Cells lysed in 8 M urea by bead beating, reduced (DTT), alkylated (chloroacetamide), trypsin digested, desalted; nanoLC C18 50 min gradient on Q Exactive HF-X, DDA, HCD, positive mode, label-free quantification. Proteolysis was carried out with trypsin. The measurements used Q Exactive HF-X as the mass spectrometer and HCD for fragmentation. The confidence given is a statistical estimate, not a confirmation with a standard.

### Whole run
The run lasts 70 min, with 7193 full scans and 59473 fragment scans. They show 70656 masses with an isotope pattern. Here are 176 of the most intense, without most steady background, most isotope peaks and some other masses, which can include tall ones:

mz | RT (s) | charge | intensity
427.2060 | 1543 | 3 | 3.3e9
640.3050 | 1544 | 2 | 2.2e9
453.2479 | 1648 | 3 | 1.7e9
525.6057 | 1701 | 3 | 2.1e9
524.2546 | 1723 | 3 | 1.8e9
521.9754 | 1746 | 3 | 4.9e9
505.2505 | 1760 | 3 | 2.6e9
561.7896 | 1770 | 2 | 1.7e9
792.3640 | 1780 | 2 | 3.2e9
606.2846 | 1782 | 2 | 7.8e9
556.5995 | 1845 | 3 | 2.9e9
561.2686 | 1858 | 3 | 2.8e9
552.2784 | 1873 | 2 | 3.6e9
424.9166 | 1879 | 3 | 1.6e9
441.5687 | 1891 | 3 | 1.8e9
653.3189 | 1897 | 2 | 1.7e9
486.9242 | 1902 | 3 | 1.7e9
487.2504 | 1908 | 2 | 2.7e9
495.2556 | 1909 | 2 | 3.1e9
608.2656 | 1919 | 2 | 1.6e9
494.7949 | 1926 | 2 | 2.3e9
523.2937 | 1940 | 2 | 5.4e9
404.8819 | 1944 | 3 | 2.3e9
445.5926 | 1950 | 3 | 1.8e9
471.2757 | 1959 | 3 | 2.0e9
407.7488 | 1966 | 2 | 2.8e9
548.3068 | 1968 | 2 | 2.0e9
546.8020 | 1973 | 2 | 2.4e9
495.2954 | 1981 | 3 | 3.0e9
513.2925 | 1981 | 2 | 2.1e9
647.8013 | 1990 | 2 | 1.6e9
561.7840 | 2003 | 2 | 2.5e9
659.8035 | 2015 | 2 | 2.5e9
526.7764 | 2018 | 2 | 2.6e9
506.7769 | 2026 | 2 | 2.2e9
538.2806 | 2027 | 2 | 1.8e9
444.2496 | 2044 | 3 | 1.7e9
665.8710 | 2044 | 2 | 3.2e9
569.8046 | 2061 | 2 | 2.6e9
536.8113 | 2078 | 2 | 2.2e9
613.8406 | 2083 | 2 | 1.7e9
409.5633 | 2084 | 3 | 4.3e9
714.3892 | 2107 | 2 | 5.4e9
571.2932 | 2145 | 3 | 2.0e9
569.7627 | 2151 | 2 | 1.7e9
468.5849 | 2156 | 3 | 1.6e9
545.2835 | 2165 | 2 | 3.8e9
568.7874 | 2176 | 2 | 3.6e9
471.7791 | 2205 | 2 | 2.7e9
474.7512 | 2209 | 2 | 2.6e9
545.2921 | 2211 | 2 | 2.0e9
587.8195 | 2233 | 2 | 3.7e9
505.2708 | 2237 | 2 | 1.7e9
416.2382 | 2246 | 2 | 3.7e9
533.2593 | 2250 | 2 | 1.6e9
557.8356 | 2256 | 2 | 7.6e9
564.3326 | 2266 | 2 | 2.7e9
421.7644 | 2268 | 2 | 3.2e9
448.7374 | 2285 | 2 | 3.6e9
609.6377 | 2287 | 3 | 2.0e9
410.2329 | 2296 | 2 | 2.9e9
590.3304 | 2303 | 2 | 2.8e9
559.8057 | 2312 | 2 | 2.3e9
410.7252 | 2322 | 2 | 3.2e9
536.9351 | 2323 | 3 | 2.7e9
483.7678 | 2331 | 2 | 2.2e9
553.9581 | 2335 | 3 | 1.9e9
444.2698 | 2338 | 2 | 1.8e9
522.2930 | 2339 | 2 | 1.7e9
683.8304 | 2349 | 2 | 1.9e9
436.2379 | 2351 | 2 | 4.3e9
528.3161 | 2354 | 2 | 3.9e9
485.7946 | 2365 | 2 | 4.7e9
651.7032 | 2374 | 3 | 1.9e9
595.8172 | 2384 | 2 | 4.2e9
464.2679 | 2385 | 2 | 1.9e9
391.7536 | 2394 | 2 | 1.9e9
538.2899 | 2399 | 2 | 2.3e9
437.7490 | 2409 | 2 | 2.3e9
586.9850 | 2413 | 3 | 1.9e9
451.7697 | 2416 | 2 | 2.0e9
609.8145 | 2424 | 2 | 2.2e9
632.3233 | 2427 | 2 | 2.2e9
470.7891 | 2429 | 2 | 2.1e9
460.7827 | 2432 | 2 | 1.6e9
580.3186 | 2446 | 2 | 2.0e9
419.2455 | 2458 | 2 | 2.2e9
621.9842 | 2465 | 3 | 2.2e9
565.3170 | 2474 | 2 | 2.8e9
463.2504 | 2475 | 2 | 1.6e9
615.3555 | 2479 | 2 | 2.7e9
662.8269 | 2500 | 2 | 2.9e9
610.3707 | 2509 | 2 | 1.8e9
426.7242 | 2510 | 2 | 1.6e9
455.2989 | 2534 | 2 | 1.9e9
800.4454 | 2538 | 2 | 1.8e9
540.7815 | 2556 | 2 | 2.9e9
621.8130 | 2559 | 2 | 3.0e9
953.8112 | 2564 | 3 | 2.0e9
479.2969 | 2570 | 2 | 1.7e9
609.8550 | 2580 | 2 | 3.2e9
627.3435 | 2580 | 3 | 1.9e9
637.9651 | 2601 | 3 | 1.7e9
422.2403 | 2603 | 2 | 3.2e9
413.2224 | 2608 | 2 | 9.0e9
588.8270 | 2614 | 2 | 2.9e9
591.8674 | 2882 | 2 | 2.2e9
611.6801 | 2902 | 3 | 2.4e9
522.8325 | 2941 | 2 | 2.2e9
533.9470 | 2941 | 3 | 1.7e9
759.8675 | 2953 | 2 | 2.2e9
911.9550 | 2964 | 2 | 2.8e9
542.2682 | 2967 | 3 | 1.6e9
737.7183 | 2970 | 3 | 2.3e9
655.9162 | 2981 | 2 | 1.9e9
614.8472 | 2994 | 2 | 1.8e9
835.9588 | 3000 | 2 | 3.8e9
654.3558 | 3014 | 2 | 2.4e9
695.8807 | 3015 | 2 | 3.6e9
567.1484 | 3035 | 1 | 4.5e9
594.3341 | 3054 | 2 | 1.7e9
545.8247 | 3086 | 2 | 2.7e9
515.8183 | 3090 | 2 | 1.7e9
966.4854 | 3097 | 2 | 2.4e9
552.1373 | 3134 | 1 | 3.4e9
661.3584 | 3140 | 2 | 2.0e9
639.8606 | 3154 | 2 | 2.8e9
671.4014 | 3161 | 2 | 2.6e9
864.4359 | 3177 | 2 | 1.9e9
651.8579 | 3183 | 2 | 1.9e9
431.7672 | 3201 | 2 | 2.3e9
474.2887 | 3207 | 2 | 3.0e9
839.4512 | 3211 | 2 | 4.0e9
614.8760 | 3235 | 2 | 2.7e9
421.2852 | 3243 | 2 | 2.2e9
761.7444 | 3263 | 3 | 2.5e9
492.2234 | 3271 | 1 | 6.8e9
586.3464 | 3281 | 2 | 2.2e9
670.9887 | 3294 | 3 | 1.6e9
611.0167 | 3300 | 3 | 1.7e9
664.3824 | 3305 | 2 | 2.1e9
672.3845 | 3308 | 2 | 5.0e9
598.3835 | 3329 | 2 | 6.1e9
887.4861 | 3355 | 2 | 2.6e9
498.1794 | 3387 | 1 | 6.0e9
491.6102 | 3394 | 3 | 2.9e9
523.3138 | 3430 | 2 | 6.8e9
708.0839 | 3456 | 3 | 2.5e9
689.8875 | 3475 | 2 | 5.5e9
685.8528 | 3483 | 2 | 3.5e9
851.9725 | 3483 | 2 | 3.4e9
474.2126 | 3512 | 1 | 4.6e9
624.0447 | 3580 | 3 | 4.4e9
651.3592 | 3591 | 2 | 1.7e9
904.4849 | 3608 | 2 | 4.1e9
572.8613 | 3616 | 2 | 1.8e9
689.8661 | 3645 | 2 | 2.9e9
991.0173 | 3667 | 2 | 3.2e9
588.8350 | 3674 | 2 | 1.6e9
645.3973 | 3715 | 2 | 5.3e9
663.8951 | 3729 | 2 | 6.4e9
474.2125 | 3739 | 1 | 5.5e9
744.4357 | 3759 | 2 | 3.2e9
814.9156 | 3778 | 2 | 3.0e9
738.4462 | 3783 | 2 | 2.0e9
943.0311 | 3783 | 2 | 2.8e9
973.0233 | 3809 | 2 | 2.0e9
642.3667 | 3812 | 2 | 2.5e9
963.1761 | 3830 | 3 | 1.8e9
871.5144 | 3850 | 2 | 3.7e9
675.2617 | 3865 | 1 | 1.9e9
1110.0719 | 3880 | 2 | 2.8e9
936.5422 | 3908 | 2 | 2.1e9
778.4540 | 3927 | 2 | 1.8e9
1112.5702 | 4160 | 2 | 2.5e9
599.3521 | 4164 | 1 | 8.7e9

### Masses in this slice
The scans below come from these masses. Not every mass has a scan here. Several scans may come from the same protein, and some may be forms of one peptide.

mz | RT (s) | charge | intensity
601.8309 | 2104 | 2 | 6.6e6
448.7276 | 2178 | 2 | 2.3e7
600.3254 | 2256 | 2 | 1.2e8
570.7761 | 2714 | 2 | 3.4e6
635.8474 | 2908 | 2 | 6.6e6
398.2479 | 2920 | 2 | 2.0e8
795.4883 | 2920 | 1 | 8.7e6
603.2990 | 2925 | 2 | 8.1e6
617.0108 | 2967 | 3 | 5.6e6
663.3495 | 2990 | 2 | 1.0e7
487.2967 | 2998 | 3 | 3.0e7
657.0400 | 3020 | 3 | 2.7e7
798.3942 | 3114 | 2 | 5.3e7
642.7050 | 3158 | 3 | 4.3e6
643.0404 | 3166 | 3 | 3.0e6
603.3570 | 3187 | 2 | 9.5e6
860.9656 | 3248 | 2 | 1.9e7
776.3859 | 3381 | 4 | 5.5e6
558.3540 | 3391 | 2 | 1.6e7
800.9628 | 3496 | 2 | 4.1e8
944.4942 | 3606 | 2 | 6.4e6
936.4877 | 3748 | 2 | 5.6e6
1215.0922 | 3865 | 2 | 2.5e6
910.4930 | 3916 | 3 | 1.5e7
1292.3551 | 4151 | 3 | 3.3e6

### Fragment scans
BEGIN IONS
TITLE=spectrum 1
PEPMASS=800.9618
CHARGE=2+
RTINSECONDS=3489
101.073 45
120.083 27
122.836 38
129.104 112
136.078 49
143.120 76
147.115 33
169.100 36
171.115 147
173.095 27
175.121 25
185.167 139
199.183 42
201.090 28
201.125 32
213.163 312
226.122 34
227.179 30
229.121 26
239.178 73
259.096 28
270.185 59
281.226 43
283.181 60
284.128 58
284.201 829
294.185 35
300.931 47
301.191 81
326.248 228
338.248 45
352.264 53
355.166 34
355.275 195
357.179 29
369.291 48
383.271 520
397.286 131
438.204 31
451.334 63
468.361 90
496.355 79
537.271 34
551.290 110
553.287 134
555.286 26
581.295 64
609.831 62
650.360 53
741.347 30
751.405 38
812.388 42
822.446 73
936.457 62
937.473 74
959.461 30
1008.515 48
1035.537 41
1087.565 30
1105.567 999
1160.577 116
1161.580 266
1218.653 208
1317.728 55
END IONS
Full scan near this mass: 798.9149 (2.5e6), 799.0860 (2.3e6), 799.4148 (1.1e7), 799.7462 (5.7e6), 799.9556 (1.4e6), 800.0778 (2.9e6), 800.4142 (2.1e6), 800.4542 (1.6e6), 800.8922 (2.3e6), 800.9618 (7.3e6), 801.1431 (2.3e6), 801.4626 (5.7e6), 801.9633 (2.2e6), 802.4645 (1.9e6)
Potential peptides:
1) GILVLPADATVGEAFK (confidence 99%)
From: tRNA-binding protein (CKN69_08360, A0A7Z8CXZ6)
Fragment annotation:
y_11+ 1105.567
b_3+ 284.201
b_4+ 383.271
int. LV 213.163
int. ILV 326.248
y_12+ 1218.653
a_4+ 355.275
b_2+ 171.115
int. LV-CO 185.167
y_11++ 553.287
y_1-H2O+ 129.104
y_5+ 551.290
a_5+ 468.361
b_5+ 496.355
a_2+ 143.120
y_9+ 937.473
y_8+ 822.446
y_12++ 609.831
int. PAD 284.128
y_13+ 1317.728
y_6+ 650.360
y_10+ 1008.515
int. IL-CO 199.183
y_7+ 751.405
int. PA 169.100
y_2+ 294.185
int. PADA 355.166
y_1+ 147.115
int. TV 201.125
int. IL 227.179
y_11-H2O+ 1087.565
int. VGEA 357.179
int. EA 201.090
int. AT 173.095
F immonium 120.083
int. PADATV 555.286

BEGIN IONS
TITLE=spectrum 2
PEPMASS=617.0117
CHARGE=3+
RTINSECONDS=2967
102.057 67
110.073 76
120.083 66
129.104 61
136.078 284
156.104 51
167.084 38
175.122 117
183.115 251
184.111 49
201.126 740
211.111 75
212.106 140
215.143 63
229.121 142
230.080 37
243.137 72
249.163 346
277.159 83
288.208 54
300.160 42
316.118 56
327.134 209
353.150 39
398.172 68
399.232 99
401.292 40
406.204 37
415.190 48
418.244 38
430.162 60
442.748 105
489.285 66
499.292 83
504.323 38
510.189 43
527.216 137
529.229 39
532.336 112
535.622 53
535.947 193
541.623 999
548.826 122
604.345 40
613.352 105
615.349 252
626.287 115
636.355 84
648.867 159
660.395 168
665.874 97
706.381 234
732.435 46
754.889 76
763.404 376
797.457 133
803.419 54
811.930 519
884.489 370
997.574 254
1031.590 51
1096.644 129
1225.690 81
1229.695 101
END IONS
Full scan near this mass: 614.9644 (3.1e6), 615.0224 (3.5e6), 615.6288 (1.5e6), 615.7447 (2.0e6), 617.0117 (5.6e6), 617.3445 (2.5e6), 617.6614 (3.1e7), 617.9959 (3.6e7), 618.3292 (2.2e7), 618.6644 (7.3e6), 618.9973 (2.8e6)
Potential peptides:
1) YIELTPTGELDLASAKK (confidence 90%)
From: Cysteine desulfurase (MX635_10145, A0AAW8RCB9)
Fragment annotation:
a_2+ 249.163
Y immonium 136.078
y_12++ 615.349
y_12+ 1229.695
y_13++ 665.874
b_2+ 277.159
E immonium 102.057
y_1-H2O+ 129.104
y_10+ 1031.590
y_7+ 732.435
y_5+ 504.323
b_3+ 406.204

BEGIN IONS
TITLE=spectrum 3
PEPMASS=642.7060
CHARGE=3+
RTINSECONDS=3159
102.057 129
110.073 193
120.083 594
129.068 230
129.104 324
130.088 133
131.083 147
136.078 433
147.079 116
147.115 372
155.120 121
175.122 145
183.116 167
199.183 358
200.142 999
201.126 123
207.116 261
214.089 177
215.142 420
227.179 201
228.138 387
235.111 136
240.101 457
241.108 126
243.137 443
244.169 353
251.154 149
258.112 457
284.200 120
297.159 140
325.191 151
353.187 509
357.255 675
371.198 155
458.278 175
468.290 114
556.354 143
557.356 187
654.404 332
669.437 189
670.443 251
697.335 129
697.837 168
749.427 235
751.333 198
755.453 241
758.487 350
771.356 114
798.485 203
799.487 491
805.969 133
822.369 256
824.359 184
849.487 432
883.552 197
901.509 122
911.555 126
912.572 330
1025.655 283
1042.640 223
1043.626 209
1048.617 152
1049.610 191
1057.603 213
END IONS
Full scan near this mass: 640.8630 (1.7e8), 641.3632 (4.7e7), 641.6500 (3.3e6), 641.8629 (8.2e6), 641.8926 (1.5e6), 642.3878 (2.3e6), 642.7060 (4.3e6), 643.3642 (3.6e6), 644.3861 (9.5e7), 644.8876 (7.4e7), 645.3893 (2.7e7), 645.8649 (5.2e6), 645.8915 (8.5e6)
Potential peptides:
1) NLSLAELSDVKTPVPSVR at M+1 (confidence 90%)
From: Hydrolase (CKN69_04515, A0A7Z8D1J3)
Fragment annotation:
a_2+ 200.142
y_16++ 849.487
b_2+ 228.138
y_6+ 654.404
y_7+ 755.453
y_14++ 749.427
y_8+ 883.552
y_4+ 458.278
y_1+ 175.122
b_3-H2O+ 297.159
y_15++ 805.969
E immonium 102.057

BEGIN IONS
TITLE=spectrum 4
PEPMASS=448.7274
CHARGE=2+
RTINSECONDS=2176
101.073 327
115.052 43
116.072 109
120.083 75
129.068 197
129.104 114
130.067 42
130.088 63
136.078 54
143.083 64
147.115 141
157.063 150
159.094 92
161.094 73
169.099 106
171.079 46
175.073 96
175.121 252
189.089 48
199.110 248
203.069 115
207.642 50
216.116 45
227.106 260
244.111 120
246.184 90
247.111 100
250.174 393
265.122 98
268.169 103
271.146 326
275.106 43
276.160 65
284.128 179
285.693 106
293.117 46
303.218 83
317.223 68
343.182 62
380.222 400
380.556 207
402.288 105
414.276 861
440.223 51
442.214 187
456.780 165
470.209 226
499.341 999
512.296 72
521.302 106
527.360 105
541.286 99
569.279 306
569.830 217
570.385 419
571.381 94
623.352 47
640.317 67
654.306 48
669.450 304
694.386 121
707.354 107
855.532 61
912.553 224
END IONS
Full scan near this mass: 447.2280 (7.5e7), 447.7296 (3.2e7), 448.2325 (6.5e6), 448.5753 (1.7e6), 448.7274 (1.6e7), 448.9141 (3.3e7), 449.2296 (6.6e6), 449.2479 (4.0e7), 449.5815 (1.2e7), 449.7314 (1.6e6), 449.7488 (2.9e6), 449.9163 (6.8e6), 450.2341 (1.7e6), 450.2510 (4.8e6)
Potential peptides:
1) SDADTFIK (confidence 90%)
From: Cysteine desulfurase (MX635_10145, A0AAW8RCB9)
Fragment annotation:
y_1+ 147.115
y_6+ 694.386
b_2+ 203.069
a_2+ 175.073
F immonium 120.083
y_1-NH3+ 130.088
y_5+ 623.352

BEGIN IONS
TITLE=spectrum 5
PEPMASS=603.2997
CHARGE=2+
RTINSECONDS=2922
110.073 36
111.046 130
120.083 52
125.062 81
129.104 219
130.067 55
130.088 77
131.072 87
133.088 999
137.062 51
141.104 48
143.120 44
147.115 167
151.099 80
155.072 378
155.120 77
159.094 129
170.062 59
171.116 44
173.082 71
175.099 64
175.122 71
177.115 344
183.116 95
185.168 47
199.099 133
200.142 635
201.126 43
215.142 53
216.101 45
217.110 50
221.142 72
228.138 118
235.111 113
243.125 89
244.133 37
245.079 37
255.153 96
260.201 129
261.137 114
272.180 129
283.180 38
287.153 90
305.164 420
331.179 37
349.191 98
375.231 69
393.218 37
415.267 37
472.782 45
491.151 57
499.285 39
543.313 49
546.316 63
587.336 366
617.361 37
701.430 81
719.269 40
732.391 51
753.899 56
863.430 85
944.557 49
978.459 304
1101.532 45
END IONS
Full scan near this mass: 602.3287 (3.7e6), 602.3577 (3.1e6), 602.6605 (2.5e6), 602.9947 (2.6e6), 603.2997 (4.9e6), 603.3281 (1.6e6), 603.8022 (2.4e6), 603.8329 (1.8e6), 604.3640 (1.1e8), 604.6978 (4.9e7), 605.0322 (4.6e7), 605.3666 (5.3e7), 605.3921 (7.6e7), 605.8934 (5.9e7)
Potential peptides:
1) NIDMDEIDLK (confidence 99%)
From: a variant or close relative of Pentapeptide repeat-containing protein (MX635_03130, A0AAW8R8V9)
Fragment annotation:
a_2+ 200.142
y_8+ 978.459
y_1-H2O+ 129.104
y_1+ 147.115
y_2+ 260.201
b_2+ 228.138
y_7+ 863.430
y_1-NH3+ 130.088
y_3+ 375.231
int. DMDE 491.151
y_6+ 732.391
y_5+ 617.361

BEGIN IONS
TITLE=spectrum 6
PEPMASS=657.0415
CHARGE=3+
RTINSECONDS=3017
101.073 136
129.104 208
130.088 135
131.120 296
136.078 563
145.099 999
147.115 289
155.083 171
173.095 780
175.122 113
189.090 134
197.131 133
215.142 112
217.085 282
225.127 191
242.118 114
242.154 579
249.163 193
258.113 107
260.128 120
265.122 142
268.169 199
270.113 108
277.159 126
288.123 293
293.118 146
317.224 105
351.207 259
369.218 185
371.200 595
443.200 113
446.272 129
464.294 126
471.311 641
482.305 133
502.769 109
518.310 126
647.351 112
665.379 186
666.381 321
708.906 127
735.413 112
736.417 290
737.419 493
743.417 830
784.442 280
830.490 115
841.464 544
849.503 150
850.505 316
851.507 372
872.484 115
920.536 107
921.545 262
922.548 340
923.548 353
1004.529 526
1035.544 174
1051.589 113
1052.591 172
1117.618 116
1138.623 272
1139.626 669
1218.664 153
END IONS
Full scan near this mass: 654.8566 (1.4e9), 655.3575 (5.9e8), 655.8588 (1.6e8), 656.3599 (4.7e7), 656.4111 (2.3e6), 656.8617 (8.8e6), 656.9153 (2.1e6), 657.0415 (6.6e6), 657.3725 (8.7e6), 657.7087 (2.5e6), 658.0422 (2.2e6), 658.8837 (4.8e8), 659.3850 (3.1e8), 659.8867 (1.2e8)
Potential peptides:
1) LQEIPGITIYGPTDPAKR (confidence 99%)
From: Cysteine desulfurase (MX635_10145, A0AAW8RCB9)
Fragment annotation:
y_14++ 743.417
y_4+ 471.311
b_3+ 371.200
b_2+ 242.154
Y immonium 136.078
y_8+ 841.464
y_9+ 1004.529
y_12++ 666.381
y_7+ 784.442
int. IPG 268.169
b_2-NH3+ 225.127
int. PGIT 369.218
y_11+ 1218.664
Q immonium 101.073
int. PGITI 482.305
y_10+ 1117.618
y_1+ 175.122
y_9++ 502.769

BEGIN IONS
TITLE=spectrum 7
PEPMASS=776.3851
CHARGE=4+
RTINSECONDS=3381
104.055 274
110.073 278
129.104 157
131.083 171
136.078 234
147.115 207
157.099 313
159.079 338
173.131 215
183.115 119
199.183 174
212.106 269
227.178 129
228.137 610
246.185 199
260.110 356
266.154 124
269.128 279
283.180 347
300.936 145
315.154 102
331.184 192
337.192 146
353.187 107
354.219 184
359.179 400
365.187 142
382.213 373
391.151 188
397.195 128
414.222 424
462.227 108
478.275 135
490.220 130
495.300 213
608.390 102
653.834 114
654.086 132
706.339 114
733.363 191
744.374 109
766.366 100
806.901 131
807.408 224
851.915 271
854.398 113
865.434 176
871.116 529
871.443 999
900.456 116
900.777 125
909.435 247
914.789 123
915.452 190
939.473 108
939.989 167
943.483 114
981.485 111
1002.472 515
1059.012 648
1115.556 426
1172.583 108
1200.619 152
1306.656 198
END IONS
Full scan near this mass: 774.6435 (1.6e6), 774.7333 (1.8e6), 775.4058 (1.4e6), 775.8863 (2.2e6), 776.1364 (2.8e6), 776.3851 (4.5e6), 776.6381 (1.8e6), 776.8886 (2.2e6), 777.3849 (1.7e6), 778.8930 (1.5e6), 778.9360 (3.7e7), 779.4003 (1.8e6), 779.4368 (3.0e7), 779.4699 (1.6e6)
Potential peptides:
1) VGAMMPN[Deamidated]GLIIWDGELRGEASHGMIC[Carbamidomethyl]SAK at M+1 (confidence 85%)
2) another sequence or form (confidence 15%)
From: tRNA-binding protein (CKN69_08360, A0A7Z8CXZ6)
Fragment annotation:
y_24+++ 871.443
y_19++ 1059.012
b_3+ 228.137
y_18++ 1002.472
y_20++ 1115.556
b_4+ 359.179
int. GAM 260.110
b_2+ 157.099
H immonium 110.073
M immonium 104.055
y_16++ 851.915
y_17++ 909.435
y_1+ 147.115
y_24++ 1306.656
a_4+ 331.184
int. GAMM 391.151
a_2+ 129.104
y_22++ 1200.619
b_5+ 490.220
y_19+++ 706.339
b_9-H2O+ 854.398
a_5+ 462.227
y_7+ 766.366

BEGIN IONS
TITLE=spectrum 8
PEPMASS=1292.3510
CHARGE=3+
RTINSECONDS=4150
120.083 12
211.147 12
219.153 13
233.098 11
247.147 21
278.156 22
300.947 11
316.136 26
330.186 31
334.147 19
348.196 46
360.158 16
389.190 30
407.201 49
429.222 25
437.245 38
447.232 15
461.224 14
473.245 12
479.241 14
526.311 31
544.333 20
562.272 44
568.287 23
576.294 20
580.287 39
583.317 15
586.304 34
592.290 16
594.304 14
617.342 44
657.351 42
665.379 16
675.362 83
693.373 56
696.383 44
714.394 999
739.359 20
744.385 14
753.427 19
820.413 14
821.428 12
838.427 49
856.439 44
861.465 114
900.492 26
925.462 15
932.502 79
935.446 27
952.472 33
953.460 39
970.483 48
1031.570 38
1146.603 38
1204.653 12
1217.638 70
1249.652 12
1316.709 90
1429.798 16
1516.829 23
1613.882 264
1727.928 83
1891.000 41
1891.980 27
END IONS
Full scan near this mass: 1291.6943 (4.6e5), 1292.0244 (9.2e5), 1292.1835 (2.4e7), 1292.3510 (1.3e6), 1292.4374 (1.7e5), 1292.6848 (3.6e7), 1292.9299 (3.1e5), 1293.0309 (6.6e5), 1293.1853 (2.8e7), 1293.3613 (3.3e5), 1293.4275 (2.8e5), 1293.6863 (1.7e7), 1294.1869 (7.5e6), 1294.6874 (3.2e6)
Potential peptides: no confident match

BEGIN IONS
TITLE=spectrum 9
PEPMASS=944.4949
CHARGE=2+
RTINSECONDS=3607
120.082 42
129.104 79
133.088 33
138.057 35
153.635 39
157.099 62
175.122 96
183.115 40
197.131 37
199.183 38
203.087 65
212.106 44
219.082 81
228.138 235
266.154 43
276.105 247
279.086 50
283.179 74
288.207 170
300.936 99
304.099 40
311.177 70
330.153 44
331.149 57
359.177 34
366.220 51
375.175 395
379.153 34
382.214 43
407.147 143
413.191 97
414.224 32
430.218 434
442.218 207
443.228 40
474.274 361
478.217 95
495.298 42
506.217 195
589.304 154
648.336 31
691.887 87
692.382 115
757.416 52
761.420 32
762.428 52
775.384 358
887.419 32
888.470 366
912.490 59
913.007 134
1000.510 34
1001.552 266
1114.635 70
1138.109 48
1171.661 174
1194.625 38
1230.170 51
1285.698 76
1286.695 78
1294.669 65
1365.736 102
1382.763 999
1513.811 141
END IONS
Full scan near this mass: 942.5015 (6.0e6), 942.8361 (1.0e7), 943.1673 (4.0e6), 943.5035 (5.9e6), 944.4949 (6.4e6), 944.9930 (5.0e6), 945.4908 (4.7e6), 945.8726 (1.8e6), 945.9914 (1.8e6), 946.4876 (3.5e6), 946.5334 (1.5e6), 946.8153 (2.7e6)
Potential peptides:
1) VGAM[Oxidation]MPNGLIIWDGELR (confidence 80%)
2) VGAM[Oxidation]MPNGLLIWDGELR (confidence 5%)
From: tRNA-binding protein (CKN69_08360, A0A7Z8CXZ6)
Fragment annotation, assuming the first:
y_12+ 1382.763
b_4+ 375.175
y_7+ 888.470
y_4+ 474.274
y_6+ 775.384
y_8+ 1001.552
int. GAM[Oxidation] 276.105
b_3+ 228.138
b_5-CH4SO+ 442.218
b_5+ 506.217
y_10+ 1171.661
y_2+ 288.207
y_5+ 589.304
int. GAM[Oxidation]M 407.147
y_13+ 1513.811
y_12++ isotope 692.382
y_12-NH3+ 1365.736
y_1+ 175.122
y_12++ 691.887
int. AM[Oxidation] 219.082
a_2+ 129.104
y_11+ isotope 1286.695
y_11+ 1285.698
y_9+ 1114.635
b_4-CH4SO+ 311.177
b_2+ 157.099
p-CH4SO++ 912.490
int. M[Oxidation]M 279.086
int. PN 212.106
int. PNGL 382.214
int. PNGLI 495.298
b_10+ 1000.510
b_9+ 887.419

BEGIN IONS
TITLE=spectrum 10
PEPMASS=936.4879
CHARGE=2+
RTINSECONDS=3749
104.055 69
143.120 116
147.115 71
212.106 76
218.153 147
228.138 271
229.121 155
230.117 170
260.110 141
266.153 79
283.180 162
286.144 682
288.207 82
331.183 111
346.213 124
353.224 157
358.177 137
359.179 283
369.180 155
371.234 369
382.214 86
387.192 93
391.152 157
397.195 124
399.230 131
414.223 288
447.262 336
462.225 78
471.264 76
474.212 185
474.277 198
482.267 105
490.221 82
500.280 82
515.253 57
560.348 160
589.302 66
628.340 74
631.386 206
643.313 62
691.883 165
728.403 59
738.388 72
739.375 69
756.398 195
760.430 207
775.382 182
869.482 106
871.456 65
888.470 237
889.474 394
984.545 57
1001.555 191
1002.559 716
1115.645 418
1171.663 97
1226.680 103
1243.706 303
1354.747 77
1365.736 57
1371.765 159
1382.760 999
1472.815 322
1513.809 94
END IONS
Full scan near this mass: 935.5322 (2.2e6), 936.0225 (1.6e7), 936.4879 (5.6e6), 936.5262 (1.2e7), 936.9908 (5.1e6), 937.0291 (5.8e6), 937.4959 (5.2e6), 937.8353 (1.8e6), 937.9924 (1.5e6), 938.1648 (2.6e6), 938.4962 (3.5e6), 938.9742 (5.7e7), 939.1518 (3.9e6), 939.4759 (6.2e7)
Potential peptides:
1) VGAMMPNGLIIWDGELR (confidence 90%)
2) VGAMMPNGLLIWDGELR (confidence 10%)
From: tRNA-binding protein (CKN69_08360, A0A7Z8CXZ6)
Fragment annotation, assuming the first:
y_12+ 1382.760
b_4+ 359.179
b_3+ 228.138
y_7+ 888.470
y_4+ 474.277
y_8+ 1001.555
y_6+ 775.382
y_12++ 691.883
int. GAMM 391.152
int. GAM 260.110
a_4+ 331.183
y_10+ 1171.663
y_13+ 1513.809
int. PNGL 382.214
b_5+ 490.221
y_2+ 288.207
a_5+ 462.225
M immonium 104.055
y_5+ 589.302
y_12-NH3+ 1365.736
Likely also present: IDGITQQILEEALTQAK (2+), giving y_1+ 147.115, y_2+ 218.153, b_2+ 229.121, b_3+ 286.144, y_3+ 346.213, b_4+ 399.230, y_4+ 447.262, b_5+ 500.280, y_5+ 560.348, b_6+ 628.340, y_6+ 631.386, b_7+ 756.398, y_7+ 760.430, b_8+ 869.482, y_8+ 889.474, y_9+ 1002.559, y_10+ 1115.645, y_11+ 1243.706, y_12+ 1371.765, y_13+ 1472.815

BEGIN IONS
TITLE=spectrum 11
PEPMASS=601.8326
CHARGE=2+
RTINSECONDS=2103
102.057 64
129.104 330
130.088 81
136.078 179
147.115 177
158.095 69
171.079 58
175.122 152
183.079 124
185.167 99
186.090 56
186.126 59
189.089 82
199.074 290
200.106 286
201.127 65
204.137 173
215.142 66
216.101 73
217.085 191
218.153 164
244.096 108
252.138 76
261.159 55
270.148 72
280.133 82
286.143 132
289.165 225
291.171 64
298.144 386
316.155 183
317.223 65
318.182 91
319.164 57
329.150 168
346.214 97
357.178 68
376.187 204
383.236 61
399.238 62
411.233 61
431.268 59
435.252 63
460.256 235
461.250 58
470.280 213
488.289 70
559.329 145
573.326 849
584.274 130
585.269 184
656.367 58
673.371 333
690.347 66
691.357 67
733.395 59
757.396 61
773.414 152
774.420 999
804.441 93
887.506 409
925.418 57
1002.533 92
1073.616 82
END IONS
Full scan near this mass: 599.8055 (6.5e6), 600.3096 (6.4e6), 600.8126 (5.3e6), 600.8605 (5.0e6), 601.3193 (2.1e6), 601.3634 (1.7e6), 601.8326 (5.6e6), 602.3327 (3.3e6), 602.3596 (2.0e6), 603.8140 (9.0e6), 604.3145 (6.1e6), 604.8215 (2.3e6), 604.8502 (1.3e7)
Potential peptides:
1) ESVLTNVNGAAK (confidence 99%)
From: Hydrolase (CKN69_04515, A0A7Z8D1J3)
Fragment annotation:
y_8+ 774.420
y_9+ 887.506
b_3-H2O+ 298.144
y_7+ 673.371
y_1-H2O+ 129.104
b_2-H2O+ 199.074
int. GAA 200.106
y_5+ 460.256
b_2+ 217.085
b_3+ 316.155
y_1+ 147.115
y_2+ 218.153
y_6+ 559.329
y_4+ 346.214
y_11+ 1073.616
a_2+ 189.089
y_1-NH3+ 130.088
int. TN 216.101
int. LT 215.142
y_2-NH3+ 201.127
a_1+ 102.057
y_9-H2O++ 435.252
b_4-H2O+ 411.233
y_8-NH3+ 757.396

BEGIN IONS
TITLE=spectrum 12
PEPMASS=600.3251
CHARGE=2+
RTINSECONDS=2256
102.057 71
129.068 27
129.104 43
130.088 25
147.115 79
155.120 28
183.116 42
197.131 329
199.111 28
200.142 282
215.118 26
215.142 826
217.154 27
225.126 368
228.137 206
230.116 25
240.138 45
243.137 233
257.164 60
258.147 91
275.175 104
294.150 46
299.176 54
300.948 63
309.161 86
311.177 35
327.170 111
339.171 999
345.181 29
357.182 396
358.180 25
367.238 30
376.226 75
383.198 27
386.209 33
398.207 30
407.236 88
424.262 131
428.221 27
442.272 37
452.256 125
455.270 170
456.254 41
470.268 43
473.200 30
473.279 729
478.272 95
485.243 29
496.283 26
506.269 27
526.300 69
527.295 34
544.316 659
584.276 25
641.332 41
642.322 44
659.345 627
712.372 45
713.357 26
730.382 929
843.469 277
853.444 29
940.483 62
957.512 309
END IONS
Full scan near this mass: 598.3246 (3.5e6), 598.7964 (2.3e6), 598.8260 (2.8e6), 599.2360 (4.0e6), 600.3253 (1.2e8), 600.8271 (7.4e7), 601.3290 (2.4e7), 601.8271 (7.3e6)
Potential peptides:
1) ELNLADAPTQK (confidence 99%)
From: tRNA-binding protein (CKN69_08360, A0A7Z8CXZ6)
Fragment annotation:
b_3-H2O+ 339.171
y_7+ 730.382
a_2+ 215.142
y_4+ 473.279
y_5+ 544.316
y_6+ 659.345
b_3+ 357.182
b_2-H2O+ 225.126
y_9+ 957.512
int. LN-CO 200.142
y_8+ 843.469
b_2+ 243.137
int. LN 228.137
y_4-H2O+ 455.270
b_4-H2O+ 452.256
int. PTQ 327.170
y_2+ 275.175
y_2-NH3+ 258.147
int. PTQ-H2O 309.161
y_1+ 147.115
y_3+ 376.226
a_1+ 102.057
y_5-H2O+ 526.300
y_9-NH3+ 940.483
y_2-H2O+ 257.164
int. NLA 299.176
y_7-H2O+ 712.372
y_6-NH3+ 642.322
y_1-H2O+ 129.104
b_4+ 470.268
y_6-H2O+ 641.332
y_4-NH3+ 456.254
a_4+ 442.272
int. APTQ 398.207
int. PT 199.111
y_7-NH3+ 713.357
y_1-NH3+ 130.088
int. TQ 230.116

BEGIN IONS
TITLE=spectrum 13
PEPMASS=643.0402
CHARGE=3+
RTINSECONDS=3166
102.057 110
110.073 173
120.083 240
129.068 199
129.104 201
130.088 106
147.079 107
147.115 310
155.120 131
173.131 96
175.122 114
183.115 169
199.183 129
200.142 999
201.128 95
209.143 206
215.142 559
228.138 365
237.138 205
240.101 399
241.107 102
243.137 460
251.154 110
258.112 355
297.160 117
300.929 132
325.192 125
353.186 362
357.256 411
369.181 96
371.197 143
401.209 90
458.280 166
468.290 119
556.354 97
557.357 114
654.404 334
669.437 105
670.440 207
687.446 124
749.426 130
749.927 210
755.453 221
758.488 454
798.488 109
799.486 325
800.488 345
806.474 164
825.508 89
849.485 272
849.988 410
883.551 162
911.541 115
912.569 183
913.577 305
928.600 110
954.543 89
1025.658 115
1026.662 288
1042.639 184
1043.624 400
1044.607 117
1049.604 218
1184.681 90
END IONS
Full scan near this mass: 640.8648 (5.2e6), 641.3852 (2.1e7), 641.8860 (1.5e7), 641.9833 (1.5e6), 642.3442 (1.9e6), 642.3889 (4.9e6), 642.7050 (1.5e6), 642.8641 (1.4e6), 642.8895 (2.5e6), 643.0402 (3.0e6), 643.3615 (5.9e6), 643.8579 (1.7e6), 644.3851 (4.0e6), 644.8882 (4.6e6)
Potential peptides:
1) NLSLAELSDVKTPVPSVR at M+2 (confidence 90%)
From: Hydrolase (CKN69_04515, A0A7Z8D1J3)
Fragment annotation:
a_2+ 200.142
y_16++ isotope 849.988
b_2+ 228.138
y_6+ 654.404
y_16++ 849.485
y_7+ 755.453
y_14++ isotope 749.927
y_4+ 458.280
y_8+ 883.551
y_14++ 749.426
b_3-H2O+ 297.160
y_1+ 175.122
E immonium 102.057
int. SLAE 401.209
y_11+ 1184.681

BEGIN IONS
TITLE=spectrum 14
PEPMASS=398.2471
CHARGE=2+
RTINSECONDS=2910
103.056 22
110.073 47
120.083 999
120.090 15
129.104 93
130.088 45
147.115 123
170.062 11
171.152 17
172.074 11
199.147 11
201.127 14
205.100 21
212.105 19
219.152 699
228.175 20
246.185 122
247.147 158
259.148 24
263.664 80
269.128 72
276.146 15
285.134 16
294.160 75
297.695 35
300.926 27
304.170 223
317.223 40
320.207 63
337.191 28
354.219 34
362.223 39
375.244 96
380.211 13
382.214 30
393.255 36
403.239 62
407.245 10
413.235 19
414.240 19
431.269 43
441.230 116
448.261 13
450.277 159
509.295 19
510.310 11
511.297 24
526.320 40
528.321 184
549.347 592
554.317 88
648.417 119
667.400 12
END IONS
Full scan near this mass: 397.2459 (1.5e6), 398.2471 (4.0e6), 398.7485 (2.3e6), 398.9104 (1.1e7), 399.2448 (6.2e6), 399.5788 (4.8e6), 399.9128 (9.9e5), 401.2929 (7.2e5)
Potential peptides:
1) FVVGFVK (confidence 99%)
From: tRNA-binding protein (CKN69_08360, A0A7Z8CXZ6)
Fragment annotation:
F immonium 120.083
a_2+ 219.152
y_5+ 549.347
int. VGF 304.170
y_4+ 450.277
b_2+ 247.147
y_1+ 147.115
y_2+ 246.185
y_6+ 648.417
y_3-H2O+ 375.244
y_1-H2O+ 129.104
b_4+ 403.239
y_1-NH3+ 130.088
y_3+ 393.255
int. GF 205.100
y_2-H2O+ 228.175
int. VV-CO 171.152
int. VV 199.147
Likely also present: GVHFILPNGIK (3+), giving b_3+ 294.160, y_3+ 317.223, y_4+ 431.269, b_4+ 441.230, y_5+ 528.321, b_5+ 554.317, b_6+ 667.400

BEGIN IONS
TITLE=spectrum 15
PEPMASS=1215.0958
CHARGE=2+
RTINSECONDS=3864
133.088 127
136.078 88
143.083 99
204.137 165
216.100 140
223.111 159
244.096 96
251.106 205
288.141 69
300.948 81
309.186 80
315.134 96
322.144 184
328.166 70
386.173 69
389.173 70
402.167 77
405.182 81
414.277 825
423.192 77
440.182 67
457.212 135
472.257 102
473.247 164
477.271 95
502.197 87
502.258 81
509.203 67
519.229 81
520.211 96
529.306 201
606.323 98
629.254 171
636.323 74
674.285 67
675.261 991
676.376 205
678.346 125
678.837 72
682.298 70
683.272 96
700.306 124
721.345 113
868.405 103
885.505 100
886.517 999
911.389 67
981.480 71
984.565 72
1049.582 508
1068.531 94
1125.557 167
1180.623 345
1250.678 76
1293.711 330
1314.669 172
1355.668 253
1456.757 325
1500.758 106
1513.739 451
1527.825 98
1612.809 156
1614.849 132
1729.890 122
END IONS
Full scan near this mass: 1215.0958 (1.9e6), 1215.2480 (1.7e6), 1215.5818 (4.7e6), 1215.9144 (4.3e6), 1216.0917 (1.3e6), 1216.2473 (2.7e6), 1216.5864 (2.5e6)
Potential peptides:
1) SYATNYDSAYLMYPIFDPIGK (confidence 90%)
From: Hydrolase (CKN69_04515, A0A7Z8D1J3)
Fragment annotation:
y_8+ 886.517
y_4+ 414.277
y_9+ 1049.582
y_10+ 1180.623
y_11+ 1293.711
y_6+ 676.376
b_2+ 251.106
y_5+ 529.306
b_3+ 322.144
y_2+ 204.137
int. PIFD 473.247
a_2+ 223.111
int. TN 216.100
y_14+ 1614.849
b_6+ 700.306
y_15+ 1729.890
y_13+ 1527.825
b_5-NH3+ 520.211
b_6-NH3+ 683.272
Y immonium 136.078
b_4-H2O+ 405.182
b_5-H2O+ 519.229
b_4+ 423.192
b_6-H2O+ 682.298

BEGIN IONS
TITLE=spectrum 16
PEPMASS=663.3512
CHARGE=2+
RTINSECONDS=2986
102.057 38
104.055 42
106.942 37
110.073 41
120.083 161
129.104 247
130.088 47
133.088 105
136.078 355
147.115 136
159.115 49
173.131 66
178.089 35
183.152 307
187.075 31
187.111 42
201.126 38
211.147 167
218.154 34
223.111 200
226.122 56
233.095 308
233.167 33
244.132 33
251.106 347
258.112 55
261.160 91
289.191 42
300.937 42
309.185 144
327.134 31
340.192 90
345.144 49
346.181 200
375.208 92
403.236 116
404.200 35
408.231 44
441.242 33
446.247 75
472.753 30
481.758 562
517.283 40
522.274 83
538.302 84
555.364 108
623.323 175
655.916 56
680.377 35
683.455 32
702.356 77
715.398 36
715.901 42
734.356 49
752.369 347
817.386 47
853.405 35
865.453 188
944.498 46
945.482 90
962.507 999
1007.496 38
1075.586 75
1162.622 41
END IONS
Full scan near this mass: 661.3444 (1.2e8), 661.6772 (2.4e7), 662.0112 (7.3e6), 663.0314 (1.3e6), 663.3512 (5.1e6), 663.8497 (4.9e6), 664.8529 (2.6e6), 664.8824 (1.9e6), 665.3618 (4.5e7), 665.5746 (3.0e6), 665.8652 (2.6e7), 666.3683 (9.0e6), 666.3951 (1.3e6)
Potential peptides:
1) YSLPIETNFNK (confidence 99%)
From: Hydrolase (CKN69_04515, A0A7Z8D1J3)
Fragment annotation:
y_8+ 962.507
y_8++ 481.758
Y immonium 136.078
b_2+ 251.106
y_6+ 752.369
b_2-H2O+ 233.095
int. LP-CO 183.152
y_1-H2O+ 129.104
b_3-H2O+ 346.181
a_2+ 223.111
y_7+ 865.453
y_5+ 623.323
int. LP 211.147
F immonium 120.083
y_1+ 147.115
y_2+ 261.160
int. PIE 340.192
y_8-NH3+ 945.482
y_9++ 538.302
y_4+ 522.274
int. PIETNF 702.356
y_9+ 1075.586
int. SL-CO 173.131
y_6-H2O+ 734.356
int. ETN 345.144
y_1-NH3+ 130.088
y_8-H2O+ 944.498
y_3+ 408.231
y_10+ 1162.622
int. SL 201.126
E immonium 102.057
y_2-NH3+ 244.132
int. PIET 441.242
int. ETN-H2O 327.134
y_8-H2O++ 472.753

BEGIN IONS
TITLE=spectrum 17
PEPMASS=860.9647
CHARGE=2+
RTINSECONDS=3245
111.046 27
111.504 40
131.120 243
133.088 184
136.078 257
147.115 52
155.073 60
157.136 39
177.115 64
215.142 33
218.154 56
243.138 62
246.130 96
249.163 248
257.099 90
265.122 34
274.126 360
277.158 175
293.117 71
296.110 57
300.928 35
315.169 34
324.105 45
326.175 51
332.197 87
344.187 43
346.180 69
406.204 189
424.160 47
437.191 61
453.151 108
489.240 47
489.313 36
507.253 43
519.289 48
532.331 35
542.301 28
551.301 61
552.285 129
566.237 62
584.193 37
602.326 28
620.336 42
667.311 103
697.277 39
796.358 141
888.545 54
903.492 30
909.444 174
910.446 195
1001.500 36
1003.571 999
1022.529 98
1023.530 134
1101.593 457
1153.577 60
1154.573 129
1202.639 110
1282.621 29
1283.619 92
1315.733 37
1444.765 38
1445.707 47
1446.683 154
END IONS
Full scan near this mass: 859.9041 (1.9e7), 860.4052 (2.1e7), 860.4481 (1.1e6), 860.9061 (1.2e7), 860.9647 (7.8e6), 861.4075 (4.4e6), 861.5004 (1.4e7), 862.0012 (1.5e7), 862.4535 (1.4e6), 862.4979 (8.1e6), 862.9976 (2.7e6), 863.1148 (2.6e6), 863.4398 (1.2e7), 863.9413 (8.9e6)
Against scan 2, the neutral mass is about 128.10 Da lighter. Recurring here: that scan's b_2+ and b_3+. Moved by the same mass, divided by the ion's charge: scan 2's y_10+ to 903.492 (y_9+ here), y_12+ to 1101.593 (y_11+ here), y_12++ to 551.301 (y_11++ here).
Potential peptides:
1) YIELTPTGELDLASAK (confidence 90%)
From: Cysteine desulfurase (MX635_10145, A0AAW8RCB9)
Fragment annotation:
y_11+ 1101.593
Y immonium 136.078
a_2+ 249.163
b_3+ 406.204
b_2+ 277.158
y_12+ 1202.639
y_11++ 551.301
y_2+ 218.154
y_1+ 147.115
int. ELT-H2O 326.175
b_4+ 519.289
int. ELT 344.187
b_5+ 620.336
y_14+ 1444.765
y_13+ 1315.733
y_5+ 489.313
y_9+ 903.492
y_11-H2O++ 542.301
b_5-H2O+ 602.326

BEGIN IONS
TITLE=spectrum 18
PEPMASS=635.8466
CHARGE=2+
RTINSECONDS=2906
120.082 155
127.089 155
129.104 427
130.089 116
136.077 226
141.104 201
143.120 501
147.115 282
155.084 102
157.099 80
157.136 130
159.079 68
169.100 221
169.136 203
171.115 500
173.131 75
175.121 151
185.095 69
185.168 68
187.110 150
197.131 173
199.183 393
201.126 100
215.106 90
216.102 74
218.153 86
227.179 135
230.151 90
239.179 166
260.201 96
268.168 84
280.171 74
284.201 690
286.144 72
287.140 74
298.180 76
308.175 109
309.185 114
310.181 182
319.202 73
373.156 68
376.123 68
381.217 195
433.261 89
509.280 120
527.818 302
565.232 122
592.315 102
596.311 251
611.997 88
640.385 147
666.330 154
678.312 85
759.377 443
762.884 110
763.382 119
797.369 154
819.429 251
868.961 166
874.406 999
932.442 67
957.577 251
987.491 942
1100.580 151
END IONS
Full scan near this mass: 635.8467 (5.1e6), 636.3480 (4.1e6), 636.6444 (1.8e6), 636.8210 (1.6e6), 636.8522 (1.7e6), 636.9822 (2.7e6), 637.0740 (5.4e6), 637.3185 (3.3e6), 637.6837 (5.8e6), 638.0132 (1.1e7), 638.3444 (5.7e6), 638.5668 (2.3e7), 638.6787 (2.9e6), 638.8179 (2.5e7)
Potential peptides:
1) GLIIDYSQAYK (confidence 99%)
From: Pentapeptide repeat-containing protein (MX635_03130, A0AAW8R8V9)
Fragment annotation:
y_7+ 874.406
y_8+ 987.491
b_3+ 284.201
a_2+ 143.120
b_2+ 171.115
y_6+ 759.377
y_1-H2O+ 129.104
int. LI-CO 199.183
y_1+ 147.115
y_5+ 596.311
Y immonium 136.077
y_3+ 381.217
y_2+ 310.181
y_9+ 1100.580
int. LI 227.179
y_4+ 509.280
y_1-NH3+ 130.089
int. SQ 216.102
int. SQA 287.140

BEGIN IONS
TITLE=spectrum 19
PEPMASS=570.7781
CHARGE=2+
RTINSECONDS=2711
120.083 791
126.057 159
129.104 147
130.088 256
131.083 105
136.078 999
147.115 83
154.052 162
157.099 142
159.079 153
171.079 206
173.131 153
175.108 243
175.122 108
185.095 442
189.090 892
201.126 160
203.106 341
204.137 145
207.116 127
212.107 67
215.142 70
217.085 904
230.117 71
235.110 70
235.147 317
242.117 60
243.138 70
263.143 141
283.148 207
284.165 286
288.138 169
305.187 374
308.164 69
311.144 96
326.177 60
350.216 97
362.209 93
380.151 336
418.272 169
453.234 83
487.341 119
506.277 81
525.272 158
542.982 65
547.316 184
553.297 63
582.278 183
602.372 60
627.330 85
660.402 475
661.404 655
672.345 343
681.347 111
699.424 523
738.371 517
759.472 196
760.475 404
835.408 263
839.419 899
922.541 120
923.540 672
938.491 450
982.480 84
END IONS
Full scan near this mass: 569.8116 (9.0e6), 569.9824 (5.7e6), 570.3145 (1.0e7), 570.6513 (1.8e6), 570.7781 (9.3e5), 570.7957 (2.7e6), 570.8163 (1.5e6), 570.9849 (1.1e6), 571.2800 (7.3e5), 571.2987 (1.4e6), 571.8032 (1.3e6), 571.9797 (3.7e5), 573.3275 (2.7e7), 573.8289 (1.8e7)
Potential peptides:
1) ASFYFYNTK (confidence 99%)
From: Cysteine desulfurase (MX635_10145, A0AAW8RCB9)
Fragment annotation:
Y immonium 136.078
F immonium 120.083
y_5+ 672.345
y_6+ 835.408
y_1-NH3+ 130.088
b_3-H2O+ 288.138
y_4+ 525.272
b_2+ 159.079
y_1-H2O+ 129.104
y_4++ 263.143
a_2+ 131.083
y_3+ 362.209
y_7+ 982.480
y_1+ 147.115
Likely also present: SEYVLEITGK (2+), giving y_2+ 204.137, b_2+ 217.085, y_3+ 305.187, b_3+ 380.151, y_4+ 418.272, y_5+ 547.316, y_6+ 660.402, y_7+ 759.472, y_8+ 922.541

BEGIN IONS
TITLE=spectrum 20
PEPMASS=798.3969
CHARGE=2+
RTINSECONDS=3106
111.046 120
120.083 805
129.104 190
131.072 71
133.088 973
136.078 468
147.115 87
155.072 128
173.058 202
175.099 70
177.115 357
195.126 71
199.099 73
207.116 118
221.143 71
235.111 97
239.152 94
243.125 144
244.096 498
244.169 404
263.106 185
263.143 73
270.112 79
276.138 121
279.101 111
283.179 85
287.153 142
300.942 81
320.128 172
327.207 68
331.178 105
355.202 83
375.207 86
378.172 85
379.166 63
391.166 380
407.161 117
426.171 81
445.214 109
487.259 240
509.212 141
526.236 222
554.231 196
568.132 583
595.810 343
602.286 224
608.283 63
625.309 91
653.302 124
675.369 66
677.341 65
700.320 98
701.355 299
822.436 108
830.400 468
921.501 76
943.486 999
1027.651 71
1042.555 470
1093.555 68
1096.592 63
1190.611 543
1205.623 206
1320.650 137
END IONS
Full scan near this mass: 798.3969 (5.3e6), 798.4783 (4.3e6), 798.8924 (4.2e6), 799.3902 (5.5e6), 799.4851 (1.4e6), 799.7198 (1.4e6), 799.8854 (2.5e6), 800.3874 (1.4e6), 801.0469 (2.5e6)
Potential peptides:
1) AGFDYVLEVDNEPK (confidence 99%)
From: tRNA-binding protein (CKN69_08360, A0A7Z8CXZ6)
Fragment annotation:
y_8+ 943.486
F immonium 120.083
int. NE 244.096
y_9+ 1042.555
Y immonium 136.078
y_7+ 830.400
y_2+ 244.169
b_4+ 391.166
y_6+ 701.355
y_4+ 487.259
y_5+ 602.286
a_5+ 526.236
y_10+ 1205.623
b_5+ 554.231
y_1-H2O+ 129.104
int. FD 263.106
int. GFD 320.128
y_11+ 1320.650
b_6+ 653.302
b_3+ 276.138
int. DY 279.101
int. FD-CO 235.111
a_6+ 625.309
y_1+ 147.115
int. DYV 378.172
y_3-H2O+ 355.202
int. FDY 426.171
int. YV 263.143

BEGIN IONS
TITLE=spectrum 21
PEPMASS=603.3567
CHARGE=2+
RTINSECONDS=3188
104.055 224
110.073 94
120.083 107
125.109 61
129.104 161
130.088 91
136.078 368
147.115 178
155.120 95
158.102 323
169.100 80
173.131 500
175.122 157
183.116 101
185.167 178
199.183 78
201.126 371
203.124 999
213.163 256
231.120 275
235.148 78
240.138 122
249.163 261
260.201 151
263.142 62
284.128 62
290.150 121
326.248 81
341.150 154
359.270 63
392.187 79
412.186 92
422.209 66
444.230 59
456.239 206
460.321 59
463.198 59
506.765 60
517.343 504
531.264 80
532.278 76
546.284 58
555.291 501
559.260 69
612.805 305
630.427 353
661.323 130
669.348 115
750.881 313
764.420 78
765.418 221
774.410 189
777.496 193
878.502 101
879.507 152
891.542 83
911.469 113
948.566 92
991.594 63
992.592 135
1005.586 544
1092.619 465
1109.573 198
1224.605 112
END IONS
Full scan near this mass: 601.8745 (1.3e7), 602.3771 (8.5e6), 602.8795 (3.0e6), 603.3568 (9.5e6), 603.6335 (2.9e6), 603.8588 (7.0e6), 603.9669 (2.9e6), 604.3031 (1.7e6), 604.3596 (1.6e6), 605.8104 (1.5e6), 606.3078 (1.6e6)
Potential peptides:
1) LSGGNFIGTVLK (confidence 99%)
From: Pentapeptide repeat-containing protein (MX635_03130, A0AAW8R8V9)
Fragment annotation:
y_10+ 1005.586
y_5+ 517.343
a_2+ 173.131
y_11+ 1092.619
b_2+ 201.126
y_6+ 630.427
y_7+ 777.496
y_1+ 147.115
y_1-H2O+ 129.104
y_2+ 260.201
b_3-H2O+ 240.138
F immonium 120.083
b_2-H2O+ 183.116
b_5-NH3+ 412.186
y_9+ 948.566
y_1-NH3+ 130.088
y_8+ 891.542
b_6-NH3+ 559.260
y_3+ 359.270
y_4+ 460.321

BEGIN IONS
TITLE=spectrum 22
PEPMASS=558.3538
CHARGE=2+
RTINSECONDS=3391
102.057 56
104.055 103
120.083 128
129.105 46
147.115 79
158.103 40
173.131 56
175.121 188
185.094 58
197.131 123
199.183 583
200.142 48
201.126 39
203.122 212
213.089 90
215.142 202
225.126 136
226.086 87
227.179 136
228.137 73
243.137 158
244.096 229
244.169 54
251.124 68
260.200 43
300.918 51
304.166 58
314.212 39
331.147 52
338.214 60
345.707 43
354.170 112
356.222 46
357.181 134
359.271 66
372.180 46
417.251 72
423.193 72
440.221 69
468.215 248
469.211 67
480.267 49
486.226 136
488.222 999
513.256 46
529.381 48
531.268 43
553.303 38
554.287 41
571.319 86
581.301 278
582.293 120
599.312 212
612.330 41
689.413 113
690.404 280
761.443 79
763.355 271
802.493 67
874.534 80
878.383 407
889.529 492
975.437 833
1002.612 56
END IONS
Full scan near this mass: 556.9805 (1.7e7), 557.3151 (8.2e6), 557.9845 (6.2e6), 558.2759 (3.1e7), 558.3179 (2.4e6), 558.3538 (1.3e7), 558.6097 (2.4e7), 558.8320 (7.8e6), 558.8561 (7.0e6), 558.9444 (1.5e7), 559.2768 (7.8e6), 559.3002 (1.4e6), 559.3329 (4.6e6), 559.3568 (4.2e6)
Potential peptides:
1) IISLC[Carbamidomethyl]GIVIK (confidence 99%)
From: Pentapeptide repeat-containing protein (MX635_03130, A0AAW8R8V9)
Fragment annotation:
a_2+ 199.183
y_8+ 889.529
b_2+ 227.179
y_6+ 689.413
y_1+ 147.115
y_7+ 802.493
y_3+ 359.271
y_9+ 1002.612
y_5+ 529.381
y_1-H2O+ 129.105
y_2+ 260.200
b_3+ 314.212

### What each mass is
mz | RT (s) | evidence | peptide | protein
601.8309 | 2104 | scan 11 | ESVLTNVNGAAK | Hydrolase (A0A7Z8D1J3)
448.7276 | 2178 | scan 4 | SDADTFIK | Cysteine desulfurase (A0AAW8RCB9)
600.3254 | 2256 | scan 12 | ELNLADAPTQK | tRNA-binding protein (A0A7Z8CXZ6)
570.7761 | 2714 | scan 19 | ASFYFYNTK | Cysteine desulfurase (A0AAW8RCB9)
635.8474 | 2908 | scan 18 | GLIIDYSQAYK | Pentapeptide repeat-containing protein (A0AAW8R8V9)
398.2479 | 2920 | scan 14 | FVVGFVK | tRNA-binding protein (A0A7Z8CXZ6)
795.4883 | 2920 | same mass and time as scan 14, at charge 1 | FVVGFVK | tRNA-binding protein (A0A7Z8CXZ6)
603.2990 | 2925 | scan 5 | NIDMDEIDLK | a variant or close relative of Pentapeptide repeat-containing protein (A0AAW8R8V9)
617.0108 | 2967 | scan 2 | YIELTPTGELDLASAKK | Cysteine desulfurase (A0AAW8RCB9)
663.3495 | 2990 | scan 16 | YSLPIETNFNK | Hydrolase (A0A7Z8D1J3)
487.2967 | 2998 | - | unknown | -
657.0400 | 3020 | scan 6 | LQEIPGITIYGPTDPAKR | Cysteine desulfurase (A0AAW8RCB9)
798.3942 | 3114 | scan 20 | AGFDYVLEVDNEPK | tRNA-binding protein (A0A7Z8CXZ6)
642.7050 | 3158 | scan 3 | NLSLAELSDVKTPVPSVR at M+1 | Hydrolase (A0A7Z8D1J3)
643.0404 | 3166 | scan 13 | NLSLAELSDVKTPVPSVR at M+2 | Hydrolase (A0A7Z8D1J3)
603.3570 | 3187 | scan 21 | LSGGNFIGTVLK | Pentapeptide repeat-containing protein (A0AAW8R8V9)
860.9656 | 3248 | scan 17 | YIELTPTGELDLASAK | Cysteine desulfurase (A0AAW8RCB9)
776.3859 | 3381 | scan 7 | VGAMMPN[Deamidated]GLIIWDGELRGEASHGMIC[Carbamidomethyl]SAK at M+1 | tRNA-binding protein (A0A7Z8CXZ6)
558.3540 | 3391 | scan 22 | IISLC[Carbamidomethyl]GIVIK | Pentapeptide repeat-containing protein (A0AAW8R8V9)
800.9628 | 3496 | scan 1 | GILVLPADATVGEAFK | tRNA-binding protein (A0A7Z8CXZ6)
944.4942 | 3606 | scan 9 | VGAM[Oxidation]MPNGLIIWDGELR (I or L uncertain) | tRNA-binding protein (A0A7Z8CXZ6)
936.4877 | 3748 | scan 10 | VGAMMPNGLIIWDGELR | tRNA-binding protein (A0A7Z8CXZ6)
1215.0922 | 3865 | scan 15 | SYATNYDSAYLMYPIFDPIGK | Hydrolase (A0A7Z8D1J3)
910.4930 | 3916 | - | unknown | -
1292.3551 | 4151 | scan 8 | unknown | -

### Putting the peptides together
- Scans 1, 7, 9, 10, 12, 14 and 20: 6 peptides of tRNA-binding protein (CKN69_08360, A0A7Z8CXZ6). These scans cover residues 82-102 and 146-201 of its 204 residues.
- Scans 2, 4, 6, 17 and 19: 5 peptides of Cysteine desulfurase (MX635_10145, A0AAW8RCB9). These scans cover residues 141-157, 314-331 and 380-396 of its 410 residues.
- Scans 3, 11, 13, 15 and 16: 4 peptides of Hydrolase (CKN69_04515, A0A7Z8D1J3). These scans cover residues 90-101, 142-162, 181-191 and 290-307 of its 359 residues.
- Scans 5, 18, 21 and 22: 4 peptides of Pentapeptide repeat-containing protein (MX635_03130, A0AAW8R8V9) or of its close relatives.